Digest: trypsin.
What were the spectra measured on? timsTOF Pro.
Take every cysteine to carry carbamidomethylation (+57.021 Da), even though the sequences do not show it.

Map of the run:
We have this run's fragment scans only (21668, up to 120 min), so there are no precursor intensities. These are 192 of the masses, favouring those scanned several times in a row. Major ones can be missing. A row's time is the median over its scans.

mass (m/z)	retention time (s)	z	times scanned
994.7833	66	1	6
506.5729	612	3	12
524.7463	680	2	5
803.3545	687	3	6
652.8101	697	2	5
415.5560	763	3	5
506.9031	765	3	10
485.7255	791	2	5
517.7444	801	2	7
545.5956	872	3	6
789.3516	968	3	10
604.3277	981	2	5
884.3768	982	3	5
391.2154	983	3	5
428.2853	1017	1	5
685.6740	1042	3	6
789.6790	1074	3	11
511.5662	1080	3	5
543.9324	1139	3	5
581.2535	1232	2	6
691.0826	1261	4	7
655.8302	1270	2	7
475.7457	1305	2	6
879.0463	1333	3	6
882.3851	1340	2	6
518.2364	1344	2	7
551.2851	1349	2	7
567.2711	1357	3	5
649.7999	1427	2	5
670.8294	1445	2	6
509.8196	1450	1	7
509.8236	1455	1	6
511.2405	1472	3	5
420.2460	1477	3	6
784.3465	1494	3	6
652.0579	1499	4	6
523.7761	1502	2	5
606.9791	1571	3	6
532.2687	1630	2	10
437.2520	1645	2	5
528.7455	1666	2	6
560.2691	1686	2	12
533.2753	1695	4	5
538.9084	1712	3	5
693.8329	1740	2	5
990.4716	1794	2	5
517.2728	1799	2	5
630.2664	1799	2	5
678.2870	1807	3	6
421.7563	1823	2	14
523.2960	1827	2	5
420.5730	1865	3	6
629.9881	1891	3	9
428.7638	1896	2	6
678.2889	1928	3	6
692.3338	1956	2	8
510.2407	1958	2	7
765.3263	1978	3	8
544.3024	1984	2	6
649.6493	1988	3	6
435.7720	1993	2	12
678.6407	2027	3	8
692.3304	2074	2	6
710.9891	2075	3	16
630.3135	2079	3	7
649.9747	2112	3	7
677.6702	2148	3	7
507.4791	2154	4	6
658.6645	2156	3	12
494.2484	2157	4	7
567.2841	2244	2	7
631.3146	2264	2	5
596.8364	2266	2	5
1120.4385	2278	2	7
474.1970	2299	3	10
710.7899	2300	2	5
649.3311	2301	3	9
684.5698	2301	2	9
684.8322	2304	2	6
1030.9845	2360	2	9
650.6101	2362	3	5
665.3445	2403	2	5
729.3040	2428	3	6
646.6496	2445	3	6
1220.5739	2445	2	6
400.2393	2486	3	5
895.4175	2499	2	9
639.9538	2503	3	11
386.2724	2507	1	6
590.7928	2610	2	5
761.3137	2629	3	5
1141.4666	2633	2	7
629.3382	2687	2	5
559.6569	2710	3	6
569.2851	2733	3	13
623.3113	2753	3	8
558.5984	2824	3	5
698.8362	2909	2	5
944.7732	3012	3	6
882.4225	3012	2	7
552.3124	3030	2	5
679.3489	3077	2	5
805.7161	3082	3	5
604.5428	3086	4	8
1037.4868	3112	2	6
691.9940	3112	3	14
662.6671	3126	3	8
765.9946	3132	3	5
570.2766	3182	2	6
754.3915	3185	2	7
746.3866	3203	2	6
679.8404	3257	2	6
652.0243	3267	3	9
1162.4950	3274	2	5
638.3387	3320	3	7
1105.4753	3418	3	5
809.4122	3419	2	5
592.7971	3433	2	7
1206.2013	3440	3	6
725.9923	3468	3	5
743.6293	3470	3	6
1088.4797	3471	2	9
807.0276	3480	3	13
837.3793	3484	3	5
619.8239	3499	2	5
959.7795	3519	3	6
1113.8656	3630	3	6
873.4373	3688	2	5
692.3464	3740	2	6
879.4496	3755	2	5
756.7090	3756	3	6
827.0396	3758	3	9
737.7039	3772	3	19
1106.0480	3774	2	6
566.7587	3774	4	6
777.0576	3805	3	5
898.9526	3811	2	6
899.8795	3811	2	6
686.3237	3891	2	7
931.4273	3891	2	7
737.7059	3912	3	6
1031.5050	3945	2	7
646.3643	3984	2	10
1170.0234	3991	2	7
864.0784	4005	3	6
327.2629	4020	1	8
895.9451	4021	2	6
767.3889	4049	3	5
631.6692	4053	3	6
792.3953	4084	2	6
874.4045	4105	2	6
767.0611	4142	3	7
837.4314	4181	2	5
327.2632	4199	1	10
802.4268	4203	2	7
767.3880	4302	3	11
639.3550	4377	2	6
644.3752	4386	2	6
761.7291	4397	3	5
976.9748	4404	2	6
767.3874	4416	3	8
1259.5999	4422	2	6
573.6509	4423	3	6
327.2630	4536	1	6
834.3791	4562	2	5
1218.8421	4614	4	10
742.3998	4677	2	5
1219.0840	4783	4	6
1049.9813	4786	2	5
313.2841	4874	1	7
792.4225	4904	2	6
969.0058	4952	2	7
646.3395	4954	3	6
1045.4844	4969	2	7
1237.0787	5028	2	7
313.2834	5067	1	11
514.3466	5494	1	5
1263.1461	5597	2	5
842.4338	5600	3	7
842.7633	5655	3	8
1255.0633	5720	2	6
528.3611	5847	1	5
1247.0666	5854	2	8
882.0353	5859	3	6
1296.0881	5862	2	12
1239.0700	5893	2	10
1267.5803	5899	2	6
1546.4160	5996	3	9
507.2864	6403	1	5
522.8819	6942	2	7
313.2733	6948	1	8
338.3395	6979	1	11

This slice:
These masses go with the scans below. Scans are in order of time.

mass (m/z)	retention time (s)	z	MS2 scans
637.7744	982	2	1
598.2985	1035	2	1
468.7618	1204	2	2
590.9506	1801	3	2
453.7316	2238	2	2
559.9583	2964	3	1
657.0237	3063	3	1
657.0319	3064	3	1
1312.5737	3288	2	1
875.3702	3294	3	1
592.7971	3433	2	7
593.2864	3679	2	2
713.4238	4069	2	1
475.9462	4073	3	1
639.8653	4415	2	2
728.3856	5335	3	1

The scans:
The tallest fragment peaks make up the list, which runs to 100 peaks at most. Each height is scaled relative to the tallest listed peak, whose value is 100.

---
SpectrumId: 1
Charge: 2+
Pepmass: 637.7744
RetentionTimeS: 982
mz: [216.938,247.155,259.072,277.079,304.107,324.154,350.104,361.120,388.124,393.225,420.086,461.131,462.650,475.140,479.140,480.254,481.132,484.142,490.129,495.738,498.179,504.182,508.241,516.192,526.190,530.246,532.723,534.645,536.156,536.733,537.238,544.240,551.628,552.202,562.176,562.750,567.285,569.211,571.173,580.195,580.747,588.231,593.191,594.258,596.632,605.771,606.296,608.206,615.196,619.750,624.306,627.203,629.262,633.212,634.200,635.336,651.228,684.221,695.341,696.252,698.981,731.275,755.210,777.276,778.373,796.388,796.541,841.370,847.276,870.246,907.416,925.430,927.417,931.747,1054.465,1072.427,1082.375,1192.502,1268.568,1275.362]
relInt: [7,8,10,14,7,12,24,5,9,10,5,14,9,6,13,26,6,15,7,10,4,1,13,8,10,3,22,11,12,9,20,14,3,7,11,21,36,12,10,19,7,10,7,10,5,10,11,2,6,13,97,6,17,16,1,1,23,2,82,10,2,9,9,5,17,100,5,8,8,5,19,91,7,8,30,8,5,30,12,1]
Leading candidate: SDM[Oxidation]ETAGSSFAR, probability 0.99
Assigned peaks:
b3 350.104
y3 393.225
b4-H2O 461.131
b4 479.140
y4 480.254
b5-CH4SO 516.192
y10(2+) 536.733
b5-H2O 562.176
y5 567.285
b5 580.195
y11(2+) 594.258
precursor-CH4SO(2+) 605.771
y6-H2O 606.296
y6 624.306
precursor-NH3(2+) 629.262
b6-H2O 633.212
b6 651.228
y7 695.341
b8-CH4SO 731.275
b8-H2O 777.276
y8-H2O 778.373
y8 796.388
y9-H2O 907.416
y9 925.430
y10-H2O 1054.465

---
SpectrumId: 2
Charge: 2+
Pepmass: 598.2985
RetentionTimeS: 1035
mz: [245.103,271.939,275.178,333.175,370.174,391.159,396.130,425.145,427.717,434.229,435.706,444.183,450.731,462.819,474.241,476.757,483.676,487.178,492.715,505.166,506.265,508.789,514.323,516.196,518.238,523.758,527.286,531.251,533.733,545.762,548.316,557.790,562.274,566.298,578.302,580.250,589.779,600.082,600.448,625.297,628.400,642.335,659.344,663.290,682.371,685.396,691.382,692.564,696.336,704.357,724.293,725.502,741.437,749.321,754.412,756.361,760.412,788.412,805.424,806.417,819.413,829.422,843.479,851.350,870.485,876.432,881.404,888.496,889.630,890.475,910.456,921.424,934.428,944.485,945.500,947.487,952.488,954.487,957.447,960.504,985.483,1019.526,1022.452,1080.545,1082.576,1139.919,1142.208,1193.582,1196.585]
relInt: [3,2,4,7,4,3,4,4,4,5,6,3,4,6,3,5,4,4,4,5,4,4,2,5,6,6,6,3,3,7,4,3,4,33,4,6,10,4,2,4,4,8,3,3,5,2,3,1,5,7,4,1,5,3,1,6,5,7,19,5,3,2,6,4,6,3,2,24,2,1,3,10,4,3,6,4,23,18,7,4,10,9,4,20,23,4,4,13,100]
Leading candidate: DQFNLRM[Oxidation]QK, probability 0.99
Assigned peaks:
b3 391.159
y7(2+) 476.757
y4 578.302
precursor-NH3(2+) 589.779
y5 691.382
b6-H2O 756.361
y6-NH3 788.412
y6 805.424
y7-CH4SO 888.496
b7 921.424
y7 952.488
y8 1080.545

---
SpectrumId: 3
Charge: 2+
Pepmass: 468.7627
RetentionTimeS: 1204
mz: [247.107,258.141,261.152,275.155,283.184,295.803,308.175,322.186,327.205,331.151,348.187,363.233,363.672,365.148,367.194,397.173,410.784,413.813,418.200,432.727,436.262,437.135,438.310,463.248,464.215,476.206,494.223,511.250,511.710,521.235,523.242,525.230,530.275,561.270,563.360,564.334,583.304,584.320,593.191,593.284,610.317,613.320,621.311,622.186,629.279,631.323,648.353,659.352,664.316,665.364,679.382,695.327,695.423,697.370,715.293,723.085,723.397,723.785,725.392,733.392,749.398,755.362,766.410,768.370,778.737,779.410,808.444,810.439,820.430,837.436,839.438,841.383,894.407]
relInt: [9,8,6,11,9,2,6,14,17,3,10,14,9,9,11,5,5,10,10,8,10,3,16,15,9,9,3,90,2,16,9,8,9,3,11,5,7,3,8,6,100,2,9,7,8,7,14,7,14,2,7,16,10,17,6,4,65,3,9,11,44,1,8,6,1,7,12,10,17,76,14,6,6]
Leading candidate: VNIVYSNK, probability 0.99
Assigned peaks:
y2 261.152
b3 327.205
y3 348.187
internal-VYSN 464.215
y4-NH3 494.223
y4 511.250
y5-NH3 593.284
y5 610.317
b6-NH3 659.352
y6 723.397
y7-NH3 820.430
y7 837.436

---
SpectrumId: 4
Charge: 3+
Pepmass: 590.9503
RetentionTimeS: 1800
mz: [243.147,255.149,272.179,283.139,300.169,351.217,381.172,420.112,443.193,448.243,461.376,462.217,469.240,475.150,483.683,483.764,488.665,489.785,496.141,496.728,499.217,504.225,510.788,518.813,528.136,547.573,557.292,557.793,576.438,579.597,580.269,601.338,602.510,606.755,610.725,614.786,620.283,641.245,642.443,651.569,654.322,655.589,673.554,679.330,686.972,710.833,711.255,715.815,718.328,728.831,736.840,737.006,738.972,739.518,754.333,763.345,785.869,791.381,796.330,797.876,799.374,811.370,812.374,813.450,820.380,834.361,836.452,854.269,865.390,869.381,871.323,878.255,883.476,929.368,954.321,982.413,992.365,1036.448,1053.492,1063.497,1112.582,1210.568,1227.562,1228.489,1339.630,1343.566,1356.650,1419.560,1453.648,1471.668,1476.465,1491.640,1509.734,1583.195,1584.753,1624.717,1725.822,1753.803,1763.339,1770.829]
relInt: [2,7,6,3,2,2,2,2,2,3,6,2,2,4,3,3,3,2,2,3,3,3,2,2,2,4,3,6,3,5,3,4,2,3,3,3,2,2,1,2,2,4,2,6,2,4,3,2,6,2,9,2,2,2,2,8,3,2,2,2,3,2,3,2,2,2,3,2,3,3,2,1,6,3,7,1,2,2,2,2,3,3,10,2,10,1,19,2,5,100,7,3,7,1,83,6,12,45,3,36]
Leading candidate: WLDEDNNANRPEAVK, probability 0.95
Assigned peaks:
a2 272.179
b2 300.169
b5-H2O 641.245
b13-H2O(2+) 754.333
b13(2+) 763.345
y7 813.450
y10 1112.582
y11-NH3 1210.568
y12-NH3 1339.630
y12 1356.650
y13-H2O 1453.648
y13 1471.668
y14 1584.753
b14 1624.717
precursor 1770.829

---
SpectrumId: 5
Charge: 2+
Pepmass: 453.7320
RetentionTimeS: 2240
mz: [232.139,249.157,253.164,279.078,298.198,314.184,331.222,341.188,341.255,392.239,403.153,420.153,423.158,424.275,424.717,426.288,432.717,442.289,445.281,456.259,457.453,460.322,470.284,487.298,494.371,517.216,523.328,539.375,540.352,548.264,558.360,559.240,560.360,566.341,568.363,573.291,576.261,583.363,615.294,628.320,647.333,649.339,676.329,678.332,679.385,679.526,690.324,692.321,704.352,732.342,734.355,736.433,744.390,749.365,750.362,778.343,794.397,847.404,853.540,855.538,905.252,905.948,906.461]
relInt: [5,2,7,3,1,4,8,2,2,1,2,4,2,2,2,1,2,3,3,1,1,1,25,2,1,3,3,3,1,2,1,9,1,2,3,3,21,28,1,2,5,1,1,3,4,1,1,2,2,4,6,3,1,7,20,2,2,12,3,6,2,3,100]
Leading candidate: unassigned

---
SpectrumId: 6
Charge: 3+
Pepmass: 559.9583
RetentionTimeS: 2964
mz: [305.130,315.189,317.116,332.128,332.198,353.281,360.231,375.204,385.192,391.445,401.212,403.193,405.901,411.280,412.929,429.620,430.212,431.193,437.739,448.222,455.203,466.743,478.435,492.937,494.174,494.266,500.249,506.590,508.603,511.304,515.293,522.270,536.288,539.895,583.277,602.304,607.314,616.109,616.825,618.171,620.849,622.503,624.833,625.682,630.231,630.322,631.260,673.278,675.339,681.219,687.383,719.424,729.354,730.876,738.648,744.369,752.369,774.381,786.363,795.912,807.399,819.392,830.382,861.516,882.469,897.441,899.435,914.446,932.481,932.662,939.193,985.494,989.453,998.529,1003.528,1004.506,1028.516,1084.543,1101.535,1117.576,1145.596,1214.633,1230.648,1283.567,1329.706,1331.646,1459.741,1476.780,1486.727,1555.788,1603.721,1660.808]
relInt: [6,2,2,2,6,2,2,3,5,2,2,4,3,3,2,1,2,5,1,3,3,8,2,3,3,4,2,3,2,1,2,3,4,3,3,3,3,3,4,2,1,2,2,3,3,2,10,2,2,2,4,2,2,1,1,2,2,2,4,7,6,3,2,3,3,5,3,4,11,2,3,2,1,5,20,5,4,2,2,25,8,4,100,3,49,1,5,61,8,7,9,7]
Leading candidate: SNFVLNAISREDQGK, probability 0.99
Assigned peaks:
b3-NH3 332.128
y3 332.198
internal-FVL 360.231
b4-H2O 430.212
b4-NH3 431.193
b4 448.222
y8(2+) 466.743
b11-H2O(2+) 607.314
b6 675.339
b7-NH3 729.354
y14(2+) 795.912
y7 819.392
y8 932.481
y9-H2O 985.494
y9 1003.528
y10 1117.576
b11-NH3 1214.633
y11 1230.648
y12 1329.706
y13-NH3 1459.741
y13 1476.780

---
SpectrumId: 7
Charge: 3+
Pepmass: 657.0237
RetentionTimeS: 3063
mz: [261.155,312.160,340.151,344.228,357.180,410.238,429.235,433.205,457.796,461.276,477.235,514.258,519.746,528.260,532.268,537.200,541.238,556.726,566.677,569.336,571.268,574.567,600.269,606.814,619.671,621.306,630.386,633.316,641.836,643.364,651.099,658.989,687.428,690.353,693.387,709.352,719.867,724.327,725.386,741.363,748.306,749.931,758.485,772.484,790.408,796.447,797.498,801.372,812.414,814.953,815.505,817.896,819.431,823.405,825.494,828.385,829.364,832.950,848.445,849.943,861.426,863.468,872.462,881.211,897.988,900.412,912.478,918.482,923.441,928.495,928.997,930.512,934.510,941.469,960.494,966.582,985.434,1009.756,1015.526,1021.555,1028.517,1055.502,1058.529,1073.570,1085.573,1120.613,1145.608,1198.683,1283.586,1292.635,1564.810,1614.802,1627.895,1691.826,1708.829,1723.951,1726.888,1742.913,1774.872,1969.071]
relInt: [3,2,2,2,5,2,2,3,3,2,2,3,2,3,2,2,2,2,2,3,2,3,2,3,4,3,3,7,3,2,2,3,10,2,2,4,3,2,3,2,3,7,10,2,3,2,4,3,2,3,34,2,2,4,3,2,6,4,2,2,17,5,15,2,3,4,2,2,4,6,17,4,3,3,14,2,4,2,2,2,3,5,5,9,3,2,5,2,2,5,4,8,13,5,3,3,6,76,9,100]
Leading candidate: LLDEGRAGENVGALLRGTK, probability 0.99
Assigned peaks:
y6(2+) 344.228
y9(2+) 457.796
y4 461.276
b10-NH3(2+) 519.746
b5 528.260
b13-NH3(2+) 633.316
y13(2+) 643.364
y15(2+) 749.931
y7 758.485
y8-H2O 797.498
b8 812.414
y8 815.505
b16(2+) 832.950
b9-H2O 923.441
y18(2+) 928.495
b9 941.469
b10 1055.502
y16 1627.895
y17 1742.913
precursor 1969.071

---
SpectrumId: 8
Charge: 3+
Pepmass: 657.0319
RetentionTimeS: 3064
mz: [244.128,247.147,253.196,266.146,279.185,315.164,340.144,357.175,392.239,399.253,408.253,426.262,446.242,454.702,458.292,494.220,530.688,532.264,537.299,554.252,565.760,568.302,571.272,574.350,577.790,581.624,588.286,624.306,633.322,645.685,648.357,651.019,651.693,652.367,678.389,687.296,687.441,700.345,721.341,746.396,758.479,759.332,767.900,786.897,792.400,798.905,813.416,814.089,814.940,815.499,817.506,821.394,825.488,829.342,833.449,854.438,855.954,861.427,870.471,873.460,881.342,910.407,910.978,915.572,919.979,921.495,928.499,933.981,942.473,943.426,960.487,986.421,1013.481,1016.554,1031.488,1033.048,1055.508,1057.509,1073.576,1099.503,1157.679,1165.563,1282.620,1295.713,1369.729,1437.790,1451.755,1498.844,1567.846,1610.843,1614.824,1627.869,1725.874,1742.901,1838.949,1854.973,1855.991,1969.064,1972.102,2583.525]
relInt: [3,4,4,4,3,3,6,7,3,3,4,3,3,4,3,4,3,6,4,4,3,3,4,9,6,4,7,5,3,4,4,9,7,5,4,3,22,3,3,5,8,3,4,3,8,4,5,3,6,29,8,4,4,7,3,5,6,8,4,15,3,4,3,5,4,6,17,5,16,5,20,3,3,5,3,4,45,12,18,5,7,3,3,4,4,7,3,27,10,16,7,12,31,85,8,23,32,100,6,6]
The same precursor as scan 7 and at about the same time. The peaks in common include that scan's b10, y7, y8, y16, y17 and y18(2+).
Leading candidate: LLDEGRAGENVGALLRGTK, probability 0.99
Assigned peaks:
y8-H2O(2+) 399.253
y8(2+) 408.253
b11(2+) 577.790
b13-NH3(2+) 633.322
precursor-H2O(3+) 651.019
y6 687.441
b15-NH3(2+) 746.396
y7 758.479
y8 815.499
y18-NH3(2+) 919.979
y18(2+) 928.499
b10 1055.508
y11 1157.679
b13 1282.620
y15 1498.844
y16-NH3 1610.843
y16 1627.869
y17-NH3 1725.874
y17 1742.901
y18-NH3 1838.949
y18 1855.991
precursor 1969.064

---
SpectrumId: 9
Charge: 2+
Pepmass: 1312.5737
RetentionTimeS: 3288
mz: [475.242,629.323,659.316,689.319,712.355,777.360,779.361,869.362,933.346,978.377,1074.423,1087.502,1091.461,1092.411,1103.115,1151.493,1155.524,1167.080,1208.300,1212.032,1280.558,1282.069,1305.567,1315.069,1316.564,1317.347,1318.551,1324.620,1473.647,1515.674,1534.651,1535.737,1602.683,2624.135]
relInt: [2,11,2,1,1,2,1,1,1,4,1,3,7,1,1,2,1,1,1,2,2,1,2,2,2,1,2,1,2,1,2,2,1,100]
Leading candidate: TTDVTGNCELPEGVEM[Oxidation]VM[Oxidation]PGDNVK, probability 0.90
Assigned peaks:
y4 475.242
y6 629.323
y7-CH4SO 712.355
b9 978.377
b10-NH3 1074.423
y10-CH4SO 1087.502
b10 1091.461
y10 1151.493
b14 1473.647
y14-H2O 1515.674
b15 1602.683
precursor 2624.135

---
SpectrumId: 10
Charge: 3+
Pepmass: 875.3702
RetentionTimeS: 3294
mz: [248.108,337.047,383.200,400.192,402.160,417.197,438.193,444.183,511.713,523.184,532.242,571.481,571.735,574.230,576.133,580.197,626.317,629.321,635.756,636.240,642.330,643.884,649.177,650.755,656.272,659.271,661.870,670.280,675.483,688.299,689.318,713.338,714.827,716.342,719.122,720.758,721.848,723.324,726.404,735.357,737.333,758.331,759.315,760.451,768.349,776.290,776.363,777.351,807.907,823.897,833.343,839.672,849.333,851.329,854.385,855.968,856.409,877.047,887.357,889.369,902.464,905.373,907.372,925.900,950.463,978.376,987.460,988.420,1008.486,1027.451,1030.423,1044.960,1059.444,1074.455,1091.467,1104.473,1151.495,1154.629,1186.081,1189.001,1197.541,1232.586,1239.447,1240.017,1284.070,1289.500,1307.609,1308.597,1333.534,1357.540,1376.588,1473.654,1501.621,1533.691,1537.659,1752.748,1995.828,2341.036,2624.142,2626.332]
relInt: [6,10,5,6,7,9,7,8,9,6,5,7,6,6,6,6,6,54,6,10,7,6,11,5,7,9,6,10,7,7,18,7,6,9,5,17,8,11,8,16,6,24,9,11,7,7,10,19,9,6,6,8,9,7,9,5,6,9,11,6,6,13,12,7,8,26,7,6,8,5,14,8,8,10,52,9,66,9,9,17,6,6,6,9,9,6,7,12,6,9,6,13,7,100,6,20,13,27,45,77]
The same neutral mass as scan 9, in a different charge state and at about the same time. Recurring here: that scan's b9, b10, b14, y6 and y10.
Leading candidate: TTDVTGNCELPEGVEM[Oxidation]VM[Oxidation]PGDNVK, probability 0.90
Assigned peaks:
b4 417.197
y6 629.321
internal-PEGVEM[Oxidation] 659.271
b7 689.318
y14-H2O(2+) 758.331
y7 776.363
y15(2+) 823.897
b8 849.333
b9 978.376
y19-H2O(2+) 1044.960
b10-NH3 1074.455
b10 1091.467
y20(2+) 1104.473
y10 1151.495
y11-H2O 1232.586
y12 1307.609
b13-NH3 1357.540
b14 1473.654
y14 1533.691
b18 1995.828
precursor 2624.142

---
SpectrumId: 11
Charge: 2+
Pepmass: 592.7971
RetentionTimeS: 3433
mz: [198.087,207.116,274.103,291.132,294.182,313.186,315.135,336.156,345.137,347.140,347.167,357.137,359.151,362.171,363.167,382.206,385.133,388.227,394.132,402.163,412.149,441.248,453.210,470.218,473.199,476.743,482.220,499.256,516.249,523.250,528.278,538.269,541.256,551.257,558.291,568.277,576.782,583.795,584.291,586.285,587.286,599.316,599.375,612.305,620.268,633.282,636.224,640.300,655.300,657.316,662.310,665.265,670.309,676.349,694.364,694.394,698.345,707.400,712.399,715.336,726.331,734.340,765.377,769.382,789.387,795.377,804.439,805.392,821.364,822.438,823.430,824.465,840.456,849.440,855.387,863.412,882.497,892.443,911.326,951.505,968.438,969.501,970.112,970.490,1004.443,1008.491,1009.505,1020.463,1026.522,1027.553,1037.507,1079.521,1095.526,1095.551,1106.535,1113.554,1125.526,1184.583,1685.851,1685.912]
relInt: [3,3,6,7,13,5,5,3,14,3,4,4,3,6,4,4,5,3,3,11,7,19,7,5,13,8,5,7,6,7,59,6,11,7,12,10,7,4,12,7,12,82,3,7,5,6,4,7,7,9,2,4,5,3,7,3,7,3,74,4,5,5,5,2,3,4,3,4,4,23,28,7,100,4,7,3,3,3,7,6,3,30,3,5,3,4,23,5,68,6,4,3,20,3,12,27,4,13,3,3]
Leading candidate: ASGEQLASFFK, probability 0.99
Assigned peaks:
b3-H2O 198.087
internal-SGE 274.103
y2 294.182
internal-QLA 313.186
b4 345.137
internal-SGEQ 402.163
y3 441.248
internal-ASFF 453.210
b5 473.199
y8-NH3(2+) 476.743
y4 528.278
b6-H2O 568.277
precursor-H2O(2+) 583.795
precursor-NH3(2+) 584.291
b6 586.285
y5 599.316
b7-NH3 640.300
b7 657.316
y6-H2O 694.394
y6 712.399
b8-H2O 726.331
y7-H2O 822.438
y7-NH3 823.430
y7 840.456
y8-H2O 951.505
y8 969.501
y9-NH3 1009.505
b10-H2O 1020.463
y9 1026.522
y10-H2O 1095.551
y10 1113.554
precursor 1184.583

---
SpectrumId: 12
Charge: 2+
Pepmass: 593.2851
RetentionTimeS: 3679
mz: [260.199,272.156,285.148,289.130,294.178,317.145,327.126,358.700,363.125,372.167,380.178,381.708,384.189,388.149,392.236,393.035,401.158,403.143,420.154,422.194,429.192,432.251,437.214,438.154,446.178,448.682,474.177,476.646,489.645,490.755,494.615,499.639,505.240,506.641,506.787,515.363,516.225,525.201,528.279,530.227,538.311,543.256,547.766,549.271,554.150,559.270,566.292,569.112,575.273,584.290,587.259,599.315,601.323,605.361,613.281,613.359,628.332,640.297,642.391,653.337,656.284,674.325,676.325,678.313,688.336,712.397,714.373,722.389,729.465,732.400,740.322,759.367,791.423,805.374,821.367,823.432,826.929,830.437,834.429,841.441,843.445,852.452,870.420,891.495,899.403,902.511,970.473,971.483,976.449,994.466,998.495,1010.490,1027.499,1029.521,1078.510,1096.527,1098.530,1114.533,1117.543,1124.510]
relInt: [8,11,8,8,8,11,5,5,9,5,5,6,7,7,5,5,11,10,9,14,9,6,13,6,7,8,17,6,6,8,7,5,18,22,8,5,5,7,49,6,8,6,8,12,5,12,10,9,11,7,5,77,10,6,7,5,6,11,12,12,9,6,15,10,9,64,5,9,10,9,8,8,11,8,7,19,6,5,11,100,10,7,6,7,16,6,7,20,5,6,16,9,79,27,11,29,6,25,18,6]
Compared with scan 11, the neutral mass is about 0.98 Da heavier. Shared peaks include that scan's y2, y4, y5 and y6. Moved by the same mass: scan 11's b5 to 474.177, b6 to 587.259, y7 to 841.441, y8 to 970.473, y9 to 1027.499.
Leading candidate: ASGEQ[Deamidated]LASFFK, probability 0.99
Assigned peaks:
internal-LAS 272.156
y2 294.178
b4-H2O 327.126
internal-SGEQ[Deamidated] 403.143
internal-GEQ[Deamidated]L 429.192
b5 474.177
y9-H2O(2+) 505.240
y4 528.279
a6 559.270
precursor-H2O(2+) 584.290
b6 587.259
y5 599.315
b7-H2O 640.297
y6 712.397
y7-H2O 823.432
y7 841.441
y8 970.473
y9-NH3 1010.490
y9 1027.499
y10-H2O 1096.527
y10 1114.533

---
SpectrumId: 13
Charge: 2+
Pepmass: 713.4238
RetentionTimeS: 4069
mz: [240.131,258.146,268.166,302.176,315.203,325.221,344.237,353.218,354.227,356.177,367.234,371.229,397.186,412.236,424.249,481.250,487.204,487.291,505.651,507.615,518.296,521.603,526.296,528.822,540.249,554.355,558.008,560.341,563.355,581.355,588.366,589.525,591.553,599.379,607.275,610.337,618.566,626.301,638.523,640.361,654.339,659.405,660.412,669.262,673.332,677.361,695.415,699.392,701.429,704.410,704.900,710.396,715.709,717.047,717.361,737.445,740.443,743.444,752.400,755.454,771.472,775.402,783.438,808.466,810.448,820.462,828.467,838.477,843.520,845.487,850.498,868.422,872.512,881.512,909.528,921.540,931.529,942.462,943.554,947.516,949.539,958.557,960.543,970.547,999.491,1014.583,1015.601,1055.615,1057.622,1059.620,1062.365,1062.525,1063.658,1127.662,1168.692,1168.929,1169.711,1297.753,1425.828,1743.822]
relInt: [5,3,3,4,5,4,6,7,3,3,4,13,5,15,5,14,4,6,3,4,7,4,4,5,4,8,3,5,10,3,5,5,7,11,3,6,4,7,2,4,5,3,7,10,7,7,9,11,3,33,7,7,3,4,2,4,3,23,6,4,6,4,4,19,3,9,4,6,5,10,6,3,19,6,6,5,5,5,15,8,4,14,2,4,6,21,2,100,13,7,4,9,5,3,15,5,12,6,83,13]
Leading candidate: EKLPLWAGVLATK, probability 0.99
Assigned peaks:
b2-H2O 240.131
b2 258.146
y3-NH3 302.176
b3-H2O 353.218
b3 371.229
b5-H2O 563.355
b5 581.355
y6 588.366
b12(2+) 640.361
y7 659.405
precursor-H2O(2+) 704.410
precursor-NH3(2+) 704.900
b7-H2O 820.462
y8-NH3 828.467
b7 838.477
y8 845.487
y9 958.557
y10 1055.615
y11 1168.692
precursor 1425.828

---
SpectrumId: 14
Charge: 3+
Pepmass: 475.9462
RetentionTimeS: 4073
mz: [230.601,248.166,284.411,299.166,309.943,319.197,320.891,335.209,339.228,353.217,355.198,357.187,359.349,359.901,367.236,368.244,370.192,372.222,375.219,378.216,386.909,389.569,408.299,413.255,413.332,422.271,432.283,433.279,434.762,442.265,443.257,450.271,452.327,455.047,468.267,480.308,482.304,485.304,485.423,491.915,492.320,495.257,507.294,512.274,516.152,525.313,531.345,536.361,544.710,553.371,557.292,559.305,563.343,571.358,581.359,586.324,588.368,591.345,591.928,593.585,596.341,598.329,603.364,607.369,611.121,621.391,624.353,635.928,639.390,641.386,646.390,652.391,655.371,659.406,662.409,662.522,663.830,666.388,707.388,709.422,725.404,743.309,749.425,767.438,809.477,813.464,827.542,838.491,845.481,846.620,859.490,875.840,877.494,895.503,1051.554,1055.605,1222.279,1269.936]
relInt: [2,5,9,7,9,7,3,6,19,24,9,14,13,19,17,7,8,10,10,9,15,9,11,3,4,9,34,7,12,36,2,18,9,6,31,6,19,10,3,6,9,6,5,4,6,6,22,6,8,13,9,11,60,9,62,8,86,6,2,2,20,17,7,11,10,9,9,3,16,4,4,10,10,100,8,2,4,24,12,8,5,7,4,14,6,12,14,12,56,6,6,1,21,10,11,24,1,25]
The same neutral mass as scan 13, at another charge and at about the same time. Shared peaks include scan 13's b5, b7, y6, y7, y8 and y10.
Leading candidate: EKLPLWAGVLATK, probability 0.99
Assigned peaks:
y3 319.197
b3-H2O 353.217
b6-H2O(2+) 375.219
y4 432.283
b4-H2O 450.271
y5 531.345
a5 553.371
b5-H2O 563.343
b5 581.359
y6 588.368
y7-H2O 641.386
y7 659.406
b6-H2O 749.425
b6 767.438
b7 838.491
y8 845.481
b8-H2O 877.494
b8 895.503
y10 1055.605

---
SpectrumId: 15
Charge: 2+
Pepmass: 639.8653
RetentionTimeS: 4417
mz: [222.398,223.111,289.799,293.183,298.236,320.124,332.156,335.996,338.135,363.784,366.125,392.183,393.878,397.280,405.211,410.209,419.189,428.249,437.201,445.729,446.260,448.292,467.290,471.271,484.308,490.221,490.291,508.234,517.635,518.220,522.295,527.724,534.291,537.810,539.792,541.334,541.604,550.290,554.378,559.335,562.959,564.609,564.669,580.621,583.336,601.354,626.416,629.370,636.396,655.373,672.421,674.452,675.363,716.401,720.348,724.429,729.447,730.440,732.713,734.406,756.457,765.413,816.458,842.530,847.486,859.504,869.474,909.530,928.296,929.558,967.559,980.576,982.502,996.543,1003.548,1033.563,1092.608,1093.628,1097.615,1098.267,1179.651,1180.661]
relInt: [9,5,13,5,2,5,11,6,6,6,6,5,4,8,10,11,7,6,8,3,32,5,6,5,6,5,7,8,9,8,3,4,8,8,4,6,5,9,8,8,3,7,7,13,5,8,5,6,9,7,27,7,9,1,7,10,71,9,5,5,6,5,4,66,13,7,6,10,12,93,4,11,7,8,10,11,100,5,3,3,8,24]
Leading candidate: VSYSLGLILGEK, probability 0.99
Assigned peaks:
internal-SYS-H2O 320.124
b3-H2O 332.156
internal-SYS 338.135
internal-LGLI 397.280
b4-H2O 419.189
y4-H2O 428.249
b4 437.201
y4 446.260
y10-H2O(2+) 537.810
y5-H2O 541.334
b5 550.290
y5 559.335
y6 672.421
y7 729.447
y8 842.530
y9 929.558
y10 1092.608
y11 1179.651

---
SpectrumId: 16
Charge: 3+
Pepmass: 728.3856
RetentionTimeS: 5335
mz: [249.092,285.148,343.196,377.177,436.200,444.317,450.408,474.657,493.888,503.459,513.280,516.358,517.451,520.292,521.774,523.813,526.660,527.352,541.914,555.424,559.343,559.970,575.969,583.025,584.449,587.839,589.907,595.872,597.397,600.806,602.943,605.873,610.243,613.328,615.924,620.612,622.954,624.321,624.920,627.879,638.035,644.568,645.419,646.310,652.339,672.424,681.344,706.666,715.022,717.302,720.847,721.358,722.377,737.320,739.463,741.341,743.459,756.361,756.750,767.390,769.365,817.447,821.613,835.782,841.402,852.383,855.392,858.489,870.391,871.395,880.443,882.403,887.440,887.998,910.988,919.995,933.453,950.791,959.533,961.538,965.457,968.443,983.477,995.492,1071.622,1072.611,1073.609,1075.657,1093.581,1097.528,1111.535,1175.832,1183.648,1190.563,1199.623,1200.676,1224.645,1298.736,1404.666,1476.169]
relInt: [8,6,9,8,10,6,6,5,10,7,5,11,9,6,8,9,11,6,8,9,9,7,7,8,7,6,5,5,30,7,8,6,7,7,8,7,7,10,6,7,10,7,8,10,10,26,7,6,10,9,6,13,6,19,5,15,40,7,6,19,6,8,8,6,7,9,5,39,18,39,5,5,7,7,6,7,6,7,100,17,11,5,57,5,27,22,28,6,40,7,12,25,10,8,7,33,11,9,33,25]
Leading candidate: DTKPGAGNEIQLTDALDALIK, probability 0.99
Assigned peaks:
internal-QLT 343.196
y4 444.317
y5 559.343
y6 672.424
b14(2+) 720.847
precursor-H2O(3+) 722.377
b8 741.341
y7 743.459
b15(2+) 756.361
b9-H2O 852.383
y8 858.489
b9 870.391
y18-H2O(2+) 910.988
y18(2+) 919.995
y9 959.533
b10-H2O 965.457
b10 983.477
y10 1072.611
y10 M+1 1073.609
b11 1111.535
y11-NH3 1183.648
y11 1200.676

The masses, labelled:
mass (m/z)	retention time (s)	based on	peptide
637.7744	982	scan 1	SDM[Oxidation]ETAGSSFAR
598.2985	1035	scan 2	DQFNLRM[Oxidation]QK
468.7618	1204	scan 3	VNIVYSNK
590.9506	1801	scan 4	WLDEDNNANRPEAVK
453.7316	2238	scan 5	unknown
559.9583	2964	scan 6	SNFVLNAISREDQGK
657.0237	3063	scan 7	LLDEGRAGENVGALLRGTK
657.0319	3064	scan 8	LLDEGRAGENVGALLRGTK
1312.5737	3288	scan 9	TTDVTGNCELPEGVEM[Oxidation]VM[Oxidation]PGDNVK
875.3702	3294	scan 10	TTDVTGNCELPEGVEM[Oxidation]VM[Oxidation]PGDNVK
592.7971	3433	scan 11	ASGEQLASFFK
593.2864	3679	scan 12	ASGEQ[Deamidated]LASFFK
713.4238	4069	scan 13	EKLPLWAGVLATK
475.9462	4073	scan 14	EKLPLWAGVLATK
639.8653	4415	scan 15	VSYSLGLILGEK
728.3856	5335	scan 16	DTKPGAGNEIQLTDALDALIK